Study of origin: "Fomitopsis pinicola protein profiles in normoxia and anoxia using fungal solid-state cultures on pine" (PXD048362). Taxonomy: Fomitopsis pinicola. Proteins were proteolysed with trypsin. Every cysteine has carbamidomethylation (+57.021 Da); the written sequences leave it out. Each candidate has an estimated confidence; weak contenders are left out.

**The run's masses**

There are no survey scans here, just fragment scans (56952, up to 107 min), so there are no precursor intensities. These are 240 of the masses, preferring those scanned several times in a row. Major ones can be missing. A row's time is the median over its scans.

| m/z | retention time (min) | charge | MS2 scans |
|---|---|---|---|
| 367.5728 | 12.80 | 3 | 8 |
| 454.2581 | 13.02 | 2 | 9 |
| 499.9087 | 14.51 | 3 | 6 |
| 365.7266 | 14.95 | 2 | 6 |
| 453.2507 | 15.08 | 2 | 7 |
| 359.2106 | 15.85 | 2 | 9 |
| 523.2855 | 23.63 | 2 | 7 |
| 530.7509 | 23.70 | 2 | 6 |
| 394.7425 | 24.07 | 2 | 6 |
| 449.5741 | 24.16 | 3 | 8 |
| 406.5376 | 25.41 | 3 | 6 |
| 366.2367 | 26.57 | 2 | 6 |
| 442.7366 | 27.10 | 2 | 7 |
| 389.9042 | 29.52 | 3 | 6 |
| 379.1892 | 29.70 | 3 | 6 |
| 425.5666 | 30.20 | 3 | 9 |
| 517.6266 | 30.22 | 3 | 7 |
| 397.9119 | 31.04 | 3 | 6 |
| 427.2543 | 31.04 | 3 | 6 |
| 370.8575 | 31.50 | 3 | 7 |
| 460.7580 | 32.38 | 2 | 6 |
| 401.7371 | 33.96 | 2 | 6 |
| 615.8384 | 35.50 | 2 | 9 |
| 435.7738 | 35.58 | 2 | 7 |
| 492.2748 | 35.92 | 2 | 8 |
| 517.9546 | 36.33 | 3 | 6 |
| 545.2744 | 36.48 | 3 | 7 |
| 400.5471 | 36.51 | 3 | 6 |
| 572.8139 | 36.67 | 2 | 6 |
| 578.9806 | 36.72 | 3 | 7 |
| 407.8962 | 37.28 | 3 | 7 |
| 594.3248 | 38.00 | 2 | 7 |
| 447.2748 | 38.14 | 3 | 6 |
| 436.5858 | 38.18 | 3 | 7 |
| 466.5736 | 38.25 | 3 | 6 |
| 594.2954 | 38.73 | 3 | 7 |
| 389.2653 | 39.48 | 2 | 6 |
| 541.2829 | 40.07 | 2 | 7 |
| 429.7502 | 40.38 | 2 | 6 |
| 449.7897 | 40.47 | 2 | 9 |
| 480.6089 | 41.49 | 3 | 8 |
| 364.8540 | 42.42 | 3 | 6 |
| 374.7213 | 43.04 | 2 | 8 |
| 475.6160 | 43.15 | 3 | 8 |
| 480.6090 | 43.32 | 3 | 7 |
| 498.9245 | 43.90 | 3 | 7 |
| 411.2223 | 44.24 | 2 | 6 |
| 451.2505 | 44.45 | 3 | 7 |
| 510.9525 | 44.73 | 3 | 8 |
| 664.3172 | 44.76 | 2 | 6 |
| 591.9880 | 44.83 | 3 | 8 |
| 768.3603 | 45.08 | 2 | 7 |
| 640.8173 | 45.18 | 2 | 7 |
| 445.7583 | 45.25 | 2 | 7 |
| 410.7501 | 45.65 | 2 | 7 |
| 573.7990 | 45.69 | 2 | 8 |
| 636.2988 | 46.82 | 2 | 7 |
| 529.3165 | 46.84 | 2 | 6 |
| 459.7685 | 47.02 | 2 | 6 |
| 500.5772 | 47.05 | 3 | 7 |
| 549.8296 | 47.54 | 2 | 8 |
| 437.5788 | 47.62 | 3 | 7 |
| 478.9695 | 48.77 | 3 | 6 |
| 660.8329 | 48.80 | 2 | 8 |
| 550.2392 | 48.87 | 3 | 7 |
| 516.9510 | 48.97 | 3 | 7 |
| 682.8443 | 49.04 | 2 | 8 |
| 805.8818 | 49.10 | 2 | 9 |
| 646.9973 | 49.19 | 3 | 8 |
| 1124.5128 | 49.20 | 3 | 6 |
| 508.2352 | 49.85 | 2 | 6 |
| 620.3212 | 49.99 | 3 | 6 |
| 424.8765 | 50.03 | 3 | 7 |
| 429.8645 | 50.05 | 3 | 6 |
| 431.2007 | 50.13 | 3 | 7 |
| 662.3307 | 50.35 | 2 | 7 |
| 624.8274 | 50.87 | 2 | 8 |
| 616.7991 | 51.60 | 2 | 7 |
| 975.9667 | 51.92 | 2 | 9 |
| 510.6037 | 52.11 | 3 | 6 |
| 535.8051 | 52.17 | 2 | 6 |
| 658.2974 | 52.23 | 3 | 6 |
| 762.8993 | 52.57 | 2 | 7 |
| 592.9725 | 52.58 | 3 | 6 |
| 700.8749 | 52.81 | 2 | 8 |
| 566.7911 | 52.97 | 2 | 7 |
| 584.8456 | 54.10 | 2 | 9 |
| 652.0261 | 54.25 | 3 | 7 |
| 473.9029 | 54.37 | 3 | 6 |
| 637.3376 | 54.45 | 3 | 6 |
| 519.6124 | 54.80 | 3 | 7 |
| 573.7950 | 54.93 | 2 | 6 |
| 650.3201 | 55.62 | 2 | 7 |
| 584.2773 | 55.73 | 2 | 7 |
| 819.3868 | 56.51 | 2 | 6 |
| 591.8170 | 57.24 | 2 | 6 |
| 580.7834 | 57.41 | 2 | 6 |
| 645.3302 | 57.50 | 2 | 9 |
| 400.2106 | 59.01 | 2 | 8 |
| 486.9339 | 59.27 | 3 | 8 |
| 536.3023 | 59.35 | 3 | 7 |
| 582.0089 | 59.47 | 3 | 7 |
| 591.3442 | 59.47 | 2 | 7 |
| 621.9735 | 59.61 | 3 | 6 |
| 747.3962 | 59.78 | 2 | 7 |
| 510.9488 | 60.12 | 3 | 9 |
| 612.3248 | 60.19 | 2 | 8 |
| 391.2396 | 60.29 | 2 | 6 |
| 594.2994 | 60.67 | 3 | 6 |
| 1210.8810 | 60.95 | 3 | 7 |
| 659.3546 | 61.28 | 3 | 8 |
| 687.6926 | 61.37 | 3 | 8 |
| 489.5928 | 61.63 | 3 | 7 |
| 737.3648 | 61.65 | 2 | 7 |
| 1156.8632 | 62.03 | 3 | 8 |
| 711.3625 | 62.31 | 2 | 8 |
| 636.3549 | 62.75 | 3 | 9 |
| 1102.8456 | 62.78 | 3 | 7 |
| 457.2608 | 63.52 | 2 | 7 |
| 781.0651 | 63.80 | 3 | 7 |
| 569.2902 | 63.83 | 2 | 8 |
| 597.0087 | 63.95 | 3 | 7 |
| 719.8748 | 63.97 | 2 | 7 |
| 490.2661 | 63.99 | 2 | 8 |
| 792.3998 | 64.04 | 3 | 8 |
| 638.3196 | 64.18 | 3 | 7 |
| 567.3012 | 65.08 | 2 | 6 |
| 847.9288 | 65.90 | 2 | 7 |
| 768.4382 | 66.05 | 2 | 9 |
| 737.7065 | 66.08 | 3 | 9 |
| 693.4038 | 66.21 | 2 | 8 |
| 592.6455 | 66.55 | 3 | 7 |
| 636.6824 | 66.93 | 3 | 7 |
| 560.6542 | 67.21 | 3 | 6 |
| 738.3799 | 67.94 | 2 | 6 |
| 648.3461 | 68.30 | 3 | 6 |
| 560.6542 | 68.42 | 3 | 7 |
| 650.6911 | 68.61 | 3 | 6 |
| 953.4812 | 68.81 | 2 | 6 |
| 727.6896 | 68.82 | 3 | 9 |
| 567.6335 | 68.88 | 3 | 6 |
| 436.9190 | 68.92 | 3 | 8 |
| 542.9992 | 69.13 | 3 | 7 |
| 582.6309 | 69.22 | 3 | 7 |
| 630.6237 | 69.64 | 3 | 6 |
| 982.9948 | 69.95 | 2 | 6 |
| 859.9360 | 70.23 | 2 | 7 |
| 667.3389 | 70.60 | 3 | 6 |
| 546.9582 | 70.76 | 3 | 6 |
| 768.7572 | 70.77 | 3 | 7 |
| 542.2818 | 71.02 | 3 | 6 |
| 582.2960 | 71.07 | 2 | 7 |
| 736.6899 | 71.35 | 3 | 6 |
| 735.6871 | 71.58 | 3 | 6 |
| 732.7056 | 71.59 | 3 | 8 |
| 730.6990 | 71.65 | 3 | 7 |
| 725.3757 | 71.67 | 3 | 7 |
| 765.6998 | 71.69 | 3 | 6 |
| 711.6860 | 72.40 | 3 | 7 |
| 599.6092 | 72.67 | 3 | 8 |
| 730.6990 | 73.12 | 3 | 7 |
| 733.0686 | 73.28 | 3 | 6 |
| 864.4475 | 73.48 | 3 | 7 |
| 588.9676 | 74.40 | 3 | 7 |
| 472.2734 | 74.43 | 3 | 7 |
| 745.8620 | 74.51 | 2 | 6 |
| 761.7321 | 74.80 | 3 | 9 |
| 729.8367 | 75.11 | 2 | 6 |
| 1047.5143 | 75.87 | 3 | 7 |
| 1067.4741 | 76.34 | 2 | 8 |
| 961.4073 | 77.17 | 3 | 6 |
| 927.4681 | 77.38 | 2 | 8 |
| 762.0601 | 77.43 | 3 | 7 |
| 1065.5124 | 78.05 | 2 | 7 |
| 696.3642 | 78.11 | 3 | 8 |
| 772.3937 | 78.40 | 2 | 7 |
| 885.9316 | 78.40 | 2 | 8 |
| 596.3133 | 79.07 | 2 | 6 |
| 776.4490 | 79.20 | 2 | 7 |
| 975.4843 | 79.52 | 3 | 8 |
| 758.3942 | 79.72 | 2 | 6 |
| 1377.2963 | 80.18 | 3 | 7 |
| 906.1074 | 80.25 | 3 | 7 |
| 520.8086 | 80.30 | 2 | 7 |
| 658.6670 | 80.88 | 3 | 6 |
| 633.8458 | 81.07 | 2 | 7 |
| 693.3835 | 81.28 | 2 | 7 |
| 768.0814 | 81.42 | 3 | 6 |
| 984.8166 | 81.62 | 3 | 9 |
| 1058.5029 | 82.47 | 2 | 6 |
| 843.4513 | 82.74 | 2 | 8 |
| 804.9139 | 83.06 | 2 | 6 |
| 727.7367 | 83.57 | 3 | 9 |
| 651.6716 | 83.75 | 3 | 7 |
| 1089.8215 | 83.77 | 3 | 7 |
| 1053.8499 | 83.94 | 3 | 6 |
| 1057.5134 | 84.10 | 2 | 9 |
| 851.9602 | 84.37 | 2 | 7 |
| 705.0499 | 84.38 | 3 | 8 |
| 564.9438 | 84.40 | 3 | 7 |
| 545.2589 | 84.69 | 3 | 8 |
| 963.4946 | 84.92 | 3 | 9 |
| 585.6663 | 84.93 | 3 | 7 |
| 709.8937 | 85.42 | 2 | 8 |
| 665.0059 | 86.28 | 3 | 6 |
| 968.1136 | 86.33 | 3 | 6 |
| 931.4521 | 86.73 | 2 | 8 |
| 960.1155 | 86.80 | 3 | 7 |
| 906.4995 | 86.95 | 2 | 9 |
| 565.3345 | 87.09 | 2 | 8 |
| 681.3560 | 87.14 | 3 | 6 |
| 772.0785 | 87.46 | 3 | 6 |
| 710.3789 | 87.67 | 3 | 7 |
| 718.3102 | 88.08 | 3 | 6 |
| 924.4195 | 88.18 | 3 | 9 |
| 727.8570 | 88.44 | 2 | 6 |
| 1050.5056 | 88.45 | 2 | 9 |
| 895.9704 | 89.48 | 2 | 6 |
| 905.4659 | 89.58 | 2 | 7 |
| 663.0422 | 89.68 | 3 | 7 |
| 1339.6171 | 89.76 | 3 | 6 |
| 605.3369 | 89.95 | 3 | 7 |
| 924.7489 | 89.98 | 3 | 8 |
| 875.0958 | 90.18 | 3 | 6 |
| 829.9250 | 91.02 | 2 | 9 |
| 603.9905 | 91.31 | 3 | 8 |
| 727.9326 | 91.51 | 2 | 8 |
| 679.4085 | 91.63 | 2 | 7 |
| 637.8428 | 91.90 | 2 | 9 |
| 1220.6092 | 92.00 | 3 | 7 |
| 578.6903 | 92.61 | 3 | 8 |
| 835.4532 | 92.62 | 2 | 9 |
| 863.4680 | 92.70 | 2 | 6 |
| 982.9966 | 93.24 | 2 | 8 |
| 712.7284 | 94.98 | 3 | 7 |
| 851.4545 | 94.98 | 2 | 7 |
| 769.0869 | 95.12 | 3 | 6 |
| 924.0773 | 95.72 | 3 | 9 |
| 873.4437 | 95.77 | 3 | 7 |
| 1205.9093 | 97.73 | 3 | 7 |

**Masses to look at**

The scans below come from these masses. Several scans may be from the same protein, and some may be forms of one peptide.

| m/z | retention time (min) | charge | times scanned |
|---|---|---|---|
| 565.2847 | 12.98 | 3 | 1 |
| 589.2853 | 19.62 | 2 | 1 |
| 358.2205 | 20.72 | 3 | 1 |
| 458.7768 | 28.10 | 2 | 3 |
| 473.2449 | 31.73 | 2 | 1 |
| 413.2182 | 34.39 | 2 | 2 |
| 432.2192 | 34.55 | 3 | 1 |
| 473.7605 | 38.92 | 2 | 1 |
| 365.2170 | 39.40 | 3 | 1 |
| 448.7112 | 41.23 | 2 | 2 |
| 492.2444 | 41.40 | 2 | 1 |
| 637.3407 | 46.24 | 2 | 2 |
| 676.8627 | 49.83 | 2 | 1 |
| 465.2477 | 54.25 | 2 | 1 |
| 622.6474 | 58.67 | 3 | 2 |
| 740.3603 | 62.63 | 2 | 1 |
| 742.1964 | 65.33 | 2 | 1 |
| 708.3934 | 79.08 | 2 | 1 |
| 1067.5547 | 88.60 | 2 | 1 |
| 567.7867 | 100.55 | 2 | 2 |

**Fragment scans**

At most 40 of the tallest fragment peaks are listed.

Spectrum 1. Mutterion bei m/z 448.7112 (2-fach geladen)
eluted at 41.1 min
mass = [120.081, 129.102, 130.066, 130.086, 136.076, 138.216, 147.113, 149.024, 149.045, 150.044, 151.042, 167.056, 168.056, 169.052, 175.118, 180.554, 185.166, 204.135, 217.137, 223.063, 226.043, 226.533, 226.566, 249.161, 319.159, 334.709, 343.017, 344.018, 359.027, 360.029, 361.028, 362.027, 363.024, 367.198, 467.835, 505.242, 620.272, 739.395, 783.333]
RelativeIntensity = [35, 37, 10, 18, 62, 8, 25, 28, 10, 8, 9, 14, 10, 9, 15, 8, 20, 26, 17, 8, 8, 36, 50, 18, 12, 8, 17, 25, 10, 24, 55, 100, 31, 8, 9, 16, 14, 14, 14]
Fragment annotation: 147.11: y1 +K, 204.14: y2 +G, 319.16: y3 +D, 505.24: y4 +W, 620.27: y5 +D, 783.33: y6 +Y, 129.10: y1-H2O, 130.09: y1-NH3, 249.16: a2, 136.08: Y immonium
Match: LYDWDGK
Reliability: 99%
Protein: Anaphase-promoting complex subunit 4-like WD40 domain-containing protein (FOMPIDRAFT_1023695, S8FGL1, Fomitopsis schrenkii)

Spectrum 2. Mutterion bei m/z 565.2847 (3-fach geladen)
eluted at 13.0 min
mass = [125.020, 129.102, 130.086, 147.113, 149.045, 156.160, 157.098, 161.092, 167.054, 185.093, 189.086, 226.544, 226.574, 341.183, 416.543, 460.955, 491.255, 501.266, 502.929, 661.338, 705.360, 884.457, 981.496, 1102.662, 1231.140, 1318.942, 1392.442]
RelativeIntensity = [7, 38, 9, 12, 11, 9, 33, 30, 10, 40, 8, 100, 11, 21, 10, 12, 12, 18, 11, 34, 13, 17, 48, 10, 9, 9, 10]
Fragment annotation: 147.11: y1 +K, 501.27: y4 +PEQ, 884.46: y8, 981.50: y9 +P, 491.26: y9^2+, 661.34: y12^2+ +PDK, 189.09: b2 +TS, 129.10: y1-H2O, 130.09: y1-NH3, 161.09: a2, 341.18: internal PDK
Match: TSPSPDKPPTNAPEQK
Reliability: 90%
Protein: Hsp90 chaperone protein kinase-targeting subunit (FOMPIDRAFT_1026086, S8EYZ3, Fomitopsis schrenkii)

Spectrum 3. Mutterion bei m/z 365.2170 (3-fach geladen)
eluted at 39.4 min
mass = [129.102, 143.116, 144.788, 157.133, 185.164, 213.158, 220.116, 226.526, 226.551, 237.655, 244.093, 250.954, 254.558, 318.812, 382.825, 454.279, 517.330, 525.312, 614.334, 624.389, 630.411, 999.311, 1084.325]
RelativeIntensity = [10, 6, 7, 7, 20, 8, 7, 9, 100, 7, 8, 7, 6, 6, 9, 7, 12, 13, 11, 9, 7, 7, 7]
Fragment annotation: 454.28: y4, 525.31: y5 +A, 624.39: y6 +V, 129.10: y1-H2O, 143.12: a2
Match: LGDALVAGLHK
Reliability: 90%
Protein: Hsp90 chaperone protein kinase-targeting subunit (FOMPIDRAFT_1026086, S8EYZ3, Fomitopsis schrenkii)

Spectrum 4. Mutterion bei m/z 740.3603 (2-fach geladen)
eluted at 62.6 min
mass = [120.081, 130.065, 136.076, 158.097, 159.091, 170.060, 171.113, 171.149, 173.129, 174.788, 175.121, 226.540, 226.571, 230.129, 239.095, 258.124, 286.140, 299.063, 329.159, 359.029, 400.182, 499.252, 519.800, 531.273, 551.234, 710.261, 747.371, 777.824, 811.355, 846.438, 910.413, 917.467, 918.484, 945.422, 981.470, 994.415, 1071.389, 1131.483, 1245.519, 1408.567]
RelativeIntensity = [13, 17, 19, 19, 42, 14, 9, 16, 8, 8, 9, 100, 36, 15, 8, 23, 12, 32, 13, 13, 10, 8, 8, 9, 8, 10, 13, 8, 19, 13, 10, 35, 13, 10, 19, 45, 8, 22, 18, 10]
Fragment annotation: 175.12: y1 +R, 811.36: y7, 981.47: y9 +AV, 286.14: b3 +DGL, 400.18: b4 +N, 499.25: b5 +V, 846.44: y8-CH4SO, 917.47: y9-CH4SO
Match: DGLNVAVSDLSSM[+15.9949]R
Reliability: 90%
Protein: NAD-binding protein (FOMPIDRAFT_134876, S8EQW0, Fomitopsis schrenkii)

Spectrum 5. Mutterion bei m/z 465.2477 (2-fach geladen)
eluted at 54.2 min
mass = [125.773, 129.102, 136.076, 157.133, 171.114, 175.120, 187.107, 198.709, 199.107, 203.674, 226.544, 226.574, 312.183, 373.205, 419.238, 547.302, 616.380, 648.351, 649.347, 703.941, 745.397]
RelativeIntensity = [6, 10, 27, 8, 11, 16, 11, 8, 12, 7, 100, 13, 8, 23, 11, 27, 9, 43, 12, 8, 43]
Fragment annotation: 175.12: y1 +R, 419.24: y3 +ML, 547.30: y4 +Q, 648.35: y5 +T, 745.40: y6 +P, 373.21: y6^2+
Match: [+42.0106]-AAPTQMLR
Reliability: 99%
Protein: NAD-binding protein (FOMPIDRAFT_134876, S8EQW0, Fomitopsis schrenkii)

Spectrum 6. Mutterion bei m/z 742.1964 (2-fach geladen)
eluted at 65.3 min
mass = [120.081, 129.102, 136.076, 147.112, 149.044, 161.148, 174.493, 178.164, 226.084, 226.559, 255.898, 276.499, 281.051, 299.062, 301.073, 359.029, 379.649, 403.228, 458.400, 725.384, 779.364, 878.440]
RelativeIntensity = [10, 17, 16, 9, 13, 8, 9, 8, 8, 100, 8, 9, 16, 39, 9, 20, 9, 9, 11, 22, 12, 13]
Fragment annotation: no assignments
Match: not identified

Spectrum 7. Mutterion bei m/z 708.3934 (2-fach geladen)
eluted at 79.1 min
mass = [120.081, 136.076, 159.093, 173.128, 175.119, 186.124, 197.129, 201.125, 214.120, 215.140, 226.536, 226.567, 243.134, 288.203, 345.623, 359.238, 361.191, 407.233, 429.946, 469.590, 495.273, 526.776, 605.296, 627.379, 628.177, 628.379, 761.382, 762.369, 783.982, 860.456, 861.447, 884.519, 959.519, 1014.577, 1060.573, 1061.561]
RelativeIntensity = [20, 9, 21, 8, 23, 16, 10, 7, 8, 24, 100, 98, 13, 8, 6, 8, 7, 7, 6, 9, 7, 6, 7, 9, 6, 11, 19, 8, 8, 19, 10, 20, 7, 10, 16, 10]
Fragment annotation: no assignments
Match: no reliable match

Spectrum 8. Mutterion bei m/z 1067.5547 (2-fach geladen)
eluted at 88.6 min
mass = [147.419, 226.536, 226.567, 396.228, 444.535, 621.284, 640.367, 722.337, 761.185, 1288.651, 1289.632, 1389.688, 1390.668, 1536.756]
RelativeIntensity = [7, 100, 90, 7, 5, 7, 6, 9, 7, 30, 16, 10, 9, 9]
Fragment annotation: 621.28: y7, 722.34: y8 +T, 1288.65: y14, 1389.69: y15 +T, 1536.76: y16 +F, 396.23: b5-H2O
Match: GVVSALAFTPDGALLTAGDSSGK
Reliability: 60%
Other contenders: something unlisted [40%]
Protein: Anaphase-promoting complex subunit 4-like WD40 domain-containing protein (FOMPIDRAFT_1023695, S8FGL1, Fomitopsis schrenkii), if the peptide is right

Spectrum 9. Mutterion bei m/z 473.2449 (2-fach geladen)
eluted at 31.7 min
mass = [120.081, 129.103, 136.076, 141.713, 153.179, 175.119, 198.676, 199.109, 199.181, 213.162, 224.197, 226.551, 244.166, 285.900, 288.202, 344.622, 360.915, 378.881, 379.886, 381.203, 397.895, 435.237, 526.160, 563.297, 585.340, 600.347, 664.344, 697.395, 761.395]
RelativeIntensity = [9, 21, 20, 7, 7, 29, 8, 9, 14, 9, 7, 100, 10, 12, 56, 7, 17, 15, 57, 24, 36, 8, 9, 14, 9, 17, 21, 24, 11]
Against scan 5, the neutral mass is about 15.99 Da heavier. The peaks in common include that scan's y1. Shifted by that mass, divided by the ion's charge: scan 5's y3 to 435.24, y4 to 563.30, y5 to 664.34, y6 to 761.40, y6^2+ to 381.20.
Fragment annotation: 175.12: y1 +R, 288.20: y2 +L, 435.24: y3 +M[+15.9949], 563.30: y4 +Q, 664.34: y5 +T, 761.40: y6 +P, 381.20: y6^2+, 600.35: y5-CH4SO, 697.40: y6-CH4SO
Match: [+42.0106]-AAPTQM[+15.9949]LR
Reliability: 99%
Protein: NAD-binding protein (FOMPIDRAFT_134876, S8EQW0, Fomitopsis schrenkii)

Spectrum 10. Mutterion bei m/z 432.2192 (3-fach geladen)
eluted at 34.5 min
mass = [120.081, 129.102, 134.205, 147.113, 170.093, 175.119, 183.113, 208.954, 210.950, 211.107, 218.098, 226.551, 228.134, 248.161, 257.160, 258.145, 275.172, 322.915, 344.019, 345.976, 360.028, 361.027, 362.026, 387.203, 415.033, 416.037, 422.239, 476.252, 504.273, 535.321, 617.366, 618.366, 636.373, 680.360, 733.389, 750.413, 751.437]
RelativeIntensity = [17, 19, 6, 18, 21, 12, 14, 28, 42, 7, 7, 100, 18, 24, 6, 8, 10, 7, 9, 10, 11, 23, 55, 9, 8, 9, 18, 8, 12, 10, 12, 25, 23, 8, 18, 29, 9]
Fragment annotation: 147.11: y1 +K, 248.16: y2 +T, 258.15: b2 +EK, 750.41: b7, 129.10: y1-H2O
Match: EKGHAARHCTK
Reliability: 60%
Other contenders: something unlisted [40%]
Protein: CCHC-type domain-containing protein (FOMPIDRAFT_114005, S8F7F0, Fomitopsis schrenkii), if the peptide is right

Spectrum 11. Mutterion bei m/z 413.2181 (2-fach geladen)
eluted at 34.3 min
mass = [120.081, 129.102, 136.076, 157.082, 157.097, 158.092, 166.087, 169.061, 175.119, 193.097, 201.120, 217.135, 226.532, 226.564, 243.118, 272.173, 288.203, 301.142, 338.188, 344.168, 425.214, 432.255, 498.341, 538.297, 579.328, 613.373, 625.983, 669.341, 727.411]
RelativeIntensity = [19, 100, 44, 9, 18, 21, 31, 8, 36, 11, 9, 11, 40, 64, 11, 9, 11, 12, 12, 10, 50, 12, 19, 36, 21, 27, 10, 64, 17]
Fragment annotation: 175.12: y1 +R, 425.21: y3 +SY, 538.30: y4 +L, 669.34: y5 +M, 157.10: b2 +GV, 158.09: y1-NH3, 129.10: a2, 136.08: Y immonium
Match: GVMLSYR
Reliability: 99%
Protein: NAD-binding protein (FOMPIDRAFT_134876, S8EQW0, Fomitopsis schrenkii)

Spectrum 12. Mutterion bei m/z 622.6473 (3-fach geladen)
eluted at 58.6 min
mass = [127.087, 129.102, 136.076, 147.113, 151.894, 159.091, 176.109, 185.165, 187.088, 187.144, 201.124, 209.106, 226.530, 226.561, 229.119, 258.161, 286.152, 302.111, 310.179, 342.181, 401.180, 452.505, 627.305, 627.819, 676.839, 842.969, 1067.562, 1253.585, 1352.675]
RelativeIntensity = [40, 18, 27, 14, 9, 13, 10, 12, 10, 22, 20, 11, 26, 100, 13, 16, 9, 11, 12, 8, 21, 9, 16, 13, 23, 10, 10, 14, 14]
Fragment annotation: 147.11: y1 +K, 310.18: y2 +Y, 1253.59: y11, 627.31: y11^2+, 1352.68: y12 +V, 676.84: y12^2+, 286.15: b2 +VW, 401.18: b3 +D, 129.10: y1-H2O, 258.16: a2, 136.08: Y immonium, 159.09: W immonium
Match: VWDIVGEDQSLKGEYK
Reliability: 90%
Protein: Anaphase-promoting complex subunit 4-like WD40 domain-containing protein (FOMPIDRAFT_1023695, S8FGL1, Fomitopsis schrenkii)

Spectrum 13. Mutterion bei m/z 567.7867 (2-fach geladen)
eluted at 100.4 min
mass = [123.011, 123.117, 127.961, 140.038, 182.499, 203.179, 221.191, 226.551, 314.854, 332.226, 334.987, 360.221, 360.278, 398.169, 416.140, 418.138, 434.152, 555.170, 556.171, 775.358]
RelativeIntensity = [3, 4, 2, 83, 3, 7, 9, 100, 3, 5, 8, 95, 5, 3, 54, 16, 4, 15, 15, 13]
Fragment annotation: 332.23: y3 +GKK
Match: EEKAEESGKK
Reliability: 30%
Other contenders: something unlisted [70%]
Protein: GYF domain-containing protein (DAEQUDRAFT_225290, A0A165R028, Daedalea quercina), if the peptide is right

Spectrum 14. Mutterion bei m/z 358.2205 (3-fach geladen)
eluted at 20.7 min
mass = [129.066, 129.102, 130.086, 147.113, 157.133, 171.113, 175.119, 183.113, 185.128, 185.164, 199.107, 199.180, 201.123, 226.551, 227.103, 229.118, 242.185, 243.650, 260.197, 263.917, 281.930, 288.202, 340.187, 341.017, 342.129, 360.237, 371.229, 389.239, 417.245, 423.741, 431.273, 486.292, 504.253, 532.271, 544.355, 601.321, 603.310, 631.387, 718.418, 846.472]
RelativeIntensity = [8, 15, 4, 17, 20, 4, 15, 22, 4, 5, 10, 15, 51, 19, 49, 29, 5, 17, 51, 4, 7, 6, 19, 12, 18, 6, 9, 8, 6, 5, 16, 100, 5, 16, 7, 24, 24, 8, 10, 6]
Fragment annotation: 175.12: y1 +R, 360.24: y3 +GK, 431.27: y4 +A, 544.36: y5 +I, 631.39: y6 +S, 718.42: y7 +S, 846.47: y9 +GA, 423.74: y9^2+, 199.18: a2
Match: IIGASSIAGKR
Reliability: 90%
Protein: NAD-binding protein (FOMPIDRAFT_134876, S8EQW0, Fomitopsis schrenkii)

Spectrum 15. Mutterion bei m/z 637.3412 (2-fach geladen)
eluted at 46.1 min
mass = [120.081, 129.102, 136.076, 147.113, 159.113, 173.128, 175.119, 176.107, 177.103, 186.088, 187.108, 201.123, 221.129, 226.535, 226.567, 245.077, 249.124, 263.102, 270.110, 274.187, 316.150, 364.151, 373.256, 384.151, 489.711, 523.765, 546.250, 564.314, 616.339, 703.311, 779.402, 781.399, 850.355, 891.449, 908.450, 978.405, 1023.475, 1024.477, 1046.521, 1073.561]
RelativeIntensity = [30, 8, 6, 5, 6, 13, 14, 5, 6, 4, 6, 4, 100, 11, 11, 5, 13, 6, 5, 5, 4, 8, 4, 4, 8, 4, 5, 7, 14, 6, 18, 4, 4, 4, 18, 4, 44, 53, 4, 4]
Fragment annotation: no assignments
Match: unknown
Part of the spectrum fits: TFDEYNEVVR (2+), giving 175.12: y1, 249.12: b2, 274.19: y2, 364.15: b3, 373.26: y3, 616.34: y5, 779.40: y6, 908.45: y7, 1023.48: y8

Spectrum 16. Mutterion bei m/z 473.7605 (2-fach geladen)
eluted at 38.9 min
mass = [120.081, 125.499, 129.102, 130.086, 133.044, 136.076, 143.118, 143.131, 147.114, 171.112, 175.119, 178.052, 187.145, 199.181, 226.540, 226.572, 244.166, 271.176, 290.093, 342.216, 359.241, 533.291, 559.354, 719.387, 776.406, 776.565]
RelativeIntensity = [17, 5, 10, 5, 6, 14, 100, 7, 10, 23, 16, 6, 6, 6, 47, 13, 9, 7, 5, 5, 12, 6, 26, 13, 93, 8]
Fragment annotation: 175.12: y1 +R, 359.24: y3 +AL, 559.35: y5 +SI, 719.39: y6 +C, 776.41: y7 +G, 171.11: b2 +GI, 271.18: y2-NH3, 342.22: y3-NH3, 143.12: a2, 133.04: C(cam) immonium
Match: GIGCSIALR
Reliability: 99%
Protein: NAD-binding protein (FOMPIDRAFT_134876, S8EQW0, Fomitopsis schrenkii)

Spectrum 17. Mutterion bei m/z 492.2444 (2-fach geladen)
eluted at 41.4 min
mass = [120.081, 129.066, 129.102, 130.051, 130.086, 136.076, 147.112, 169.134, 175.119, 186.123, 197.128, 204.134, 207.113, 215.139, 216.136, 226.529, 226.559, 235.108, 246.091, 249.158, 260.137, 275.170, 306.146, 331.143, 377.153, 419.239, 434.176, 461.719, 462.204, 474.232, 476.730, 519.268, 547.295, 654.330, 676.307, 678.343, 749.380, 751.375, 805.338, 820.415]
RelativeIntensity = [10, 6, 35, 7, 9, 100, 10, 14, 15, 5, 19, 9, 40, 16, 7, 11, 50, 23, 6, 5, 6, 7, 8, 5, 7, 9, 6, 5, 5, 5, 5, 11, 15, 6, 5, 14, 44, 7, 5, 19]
Fragment annotation: 175.12: y1 +R, 419.24: y3 +MI, 547.30: y4 +Q, 678.34: y5 +M, 749.38: y6 +A, 820.42: y7 +A, 235.11: b2 +YA, 306.15: b3 +A, 207.11: a2, 331.14: internal AMQ, 136.08: Y immonium
Match: YAAMQMIR
Reliability: 99%
Protein: NAD-binding protein (FOMPIDRAFT_134876, S8EQW0, Fomitopsis schrenkii)

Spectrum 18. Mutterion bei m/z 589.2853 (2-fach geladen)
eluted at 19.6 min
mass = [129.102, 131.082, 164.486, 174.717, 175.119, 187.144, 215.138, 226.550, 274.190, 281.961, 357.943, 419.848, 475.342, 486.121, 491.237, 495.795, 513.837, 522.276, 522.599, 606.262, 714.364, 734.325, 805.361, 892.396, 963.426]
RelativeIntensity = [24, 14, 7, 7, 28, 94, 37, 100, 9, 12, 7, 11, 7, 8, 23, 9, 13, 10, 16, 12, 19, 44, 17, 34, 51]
Fragment annotation: 175.12: y1 +R, 274.19: y2 +V, 491.24: y4 +GC, 606.26: y5 +D, 734.33: y7 +GA, 805.36: y8 +A, 892.40: y9 +S, 963.43: y10 +A, 215.14: b2 +TL, 187.14: a2
Match: TLASAGADGCVR
Reliability: 99%
Protein: Anaphase-promoting complex subunit 4-like WD40 domain-containing protein (FOMPIDRAFT_1023695, S8FGL1, Fomitopsis schrenkii)

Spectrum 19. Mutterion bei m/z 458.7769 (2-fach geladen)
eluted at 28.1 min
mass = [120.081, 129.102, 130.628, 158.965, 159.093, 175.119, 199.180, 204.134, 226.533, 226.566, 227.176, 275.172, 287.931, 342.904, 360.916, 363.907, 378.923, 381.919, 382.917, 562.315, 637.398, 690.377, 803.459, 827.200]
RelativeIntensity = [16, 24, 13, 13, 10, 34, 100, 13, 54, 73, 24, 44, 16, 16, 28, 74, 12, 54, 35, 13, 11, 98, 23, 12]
Against scan 14, this peptide measures about 156.10 Da lighter. Moved by the same mass: scan 14's y3 to 204.13 (y2 here), y4 to 275.17 (y3 here), y7 to 562.32 (y6 here), y9 to 690.38 (y8 here).
Fragment annotation: 204.13: y2 +GK, 275.17: y3 +A, 562.32: y6 +SSI, 690.38: y8 +GA, 803.46: y9 +I, 227.18: b2 +II, 129.10: y1-H2O, 199.18: a2
Match: IIGASSIAGK
Reliability: 99%
Protein: NAD-binding protein (FOMPIDRAFT_134876, S8EQW0, Fomitopsis schrenkii)

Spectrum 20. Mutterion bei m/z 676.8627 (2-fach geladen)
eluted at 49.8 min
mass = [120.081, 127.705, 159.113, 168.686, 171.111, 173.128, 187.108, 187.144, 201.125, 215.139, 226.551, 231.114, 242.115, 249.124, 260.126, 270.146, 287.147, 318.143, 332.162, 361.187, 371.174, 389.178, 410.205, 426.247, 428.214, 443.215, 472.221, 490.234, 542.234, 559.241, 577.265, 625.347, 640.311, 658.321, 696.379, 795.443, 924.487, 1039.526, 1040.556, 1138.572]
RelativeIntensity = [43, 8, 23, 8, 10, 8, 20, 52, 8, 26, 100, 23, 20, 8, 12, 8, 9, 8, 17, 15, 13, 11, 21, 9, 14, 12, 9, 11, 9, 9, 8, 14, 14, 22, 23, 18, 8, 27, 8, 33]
Fragment annotation: 426.25: y4, 625.35: y6 +AQ, 696.38: y7 +A, 795.44: y8 +V, 924.49: y9 +E, 1039.53: y10 +D, 1138.57: y11 +V, 215.14: b2 +TI, 187.14: a2, 443.22: internal VDEV
Match: TIVDEVAAQGPPR
Reliability: 99%
Protein: Hsp90 chaperone protein kinase-targeting subunit (FOMPIDRAFT_1026086, S8EYZ3, Fomitopsis schrenkii)

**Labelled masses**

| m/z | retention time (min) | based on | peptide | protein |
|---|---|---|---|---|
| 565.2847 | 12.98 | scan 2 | TSPSPDKPPTNAPEQK | Hsp90 chaperone protein kinase-targeting subunit (S8EYZ3) |
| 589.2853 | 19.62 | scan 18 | TLASAGADGCVR | Anaphase-promoting complex subunit 4-like WD40 domain-containing protein (S8FGL1) |
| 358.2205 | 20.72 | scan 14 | IIGASSIAGKR | NAD-binding protein (S8EQW0) |
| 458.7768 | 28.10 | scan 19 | IIGASSIAGK | NAD-binding protein (S8EQW0) |
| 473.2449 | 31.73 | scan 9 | [+42.0106]-AAPTQM[+15.9949]LR | NAD-binding protein (S8EQW0) |
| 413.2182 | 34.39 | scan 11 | GVMLSYR | NAD-binding protein (S8EQW0) |
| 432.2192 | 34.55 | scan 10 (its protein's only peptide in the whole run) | EKGHAARHCTK (uncertain) | CCHC-type domain-containing protein (S8F7F0), if the peptide is right (rests on one peptide) |
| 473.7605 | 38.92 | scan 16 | GIGCSIALR | NAD-binding protein (S8EQW0) |
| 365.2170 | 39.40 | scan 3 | LGDALVAGLHK | Hsp90 chaperone protein kinase-targeting subunit (S8EYZ3) |
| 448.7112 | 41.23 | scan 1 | LYDWDGK | Anaphase-promoting complex subunit 4-like WD40 domain-containing protein (S8FGL1) |
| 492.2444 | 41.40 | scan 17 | YAAMQMIR | NAD-binding protein (S8EQW0) |
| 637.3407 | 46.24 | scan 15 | no label | - |
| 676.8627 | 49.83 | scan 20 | TIVDEVAAQGPPR | Hsp90 chaperone protein kinase-targeting subunit (S8EYZ3) |
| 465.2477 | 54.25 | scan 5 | [+42.0106]-AAPTQMLR | NAD-binding protein (S8EQW0) |
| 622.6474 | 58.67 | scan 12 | VWDIVGEDQSLKGEYK | Anaphase-promoting complex subunit 4-like WD40 domain-containing protein (S8FGL1) |
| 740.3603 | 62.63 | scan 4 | DGLNVAVSDLSSM[+15.9949]R | NAD-binding protein (S8EQW0) |
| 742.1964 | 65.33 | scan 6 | no label | - |
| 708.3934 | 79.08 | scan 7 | no label | - |
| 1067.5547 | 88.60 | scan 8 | GVVSALAFTPDGALLTAGDSSGK (uncertain) | Anaphase-promoting complex subunit 4-like WD40 domain-containing protein (S8FGL1), if the peptide is right |
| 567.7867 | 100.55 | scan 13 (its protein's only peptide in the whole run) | EEKAEESGKK (only a guess) | GYF domain-containing protein (A0A165R028), if the peptide is right (rests on one peptide) |

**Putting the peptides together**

- Scans 1, 12 and 18: 3 peptides of Anaphase-promoting complex subunit 4-like WD40 domain-containing protein (FOMPIDRAFT_1023695, S8FGL1, Fomitopsis schrenkii). These scans cover residues 82-97, 461-467 and 578-589 of its 597 residues. Scan 8 may belong here too.
- Scans 2, 3 and 20: 3 peptides of Hsp90 chaperone protein kinase-targeting subunit (FOMPIDRAFT_1026086, S8EYZ3, Fomitopsis schrenkii). These scans cover residues 68-80, 90-105 and 134-144 of its 483 residues.
- Scans 4, 5, 9, 11, 14, 16, 17 and 19: 7 peptides of NAD-binding protein (FOMPIDRAFT_134876, S8EQW0, Fomitopsis schrenkii). These scans cover residues 2-9, 22-30, 34-47, 130-144 and 151-161 of its 276 residues.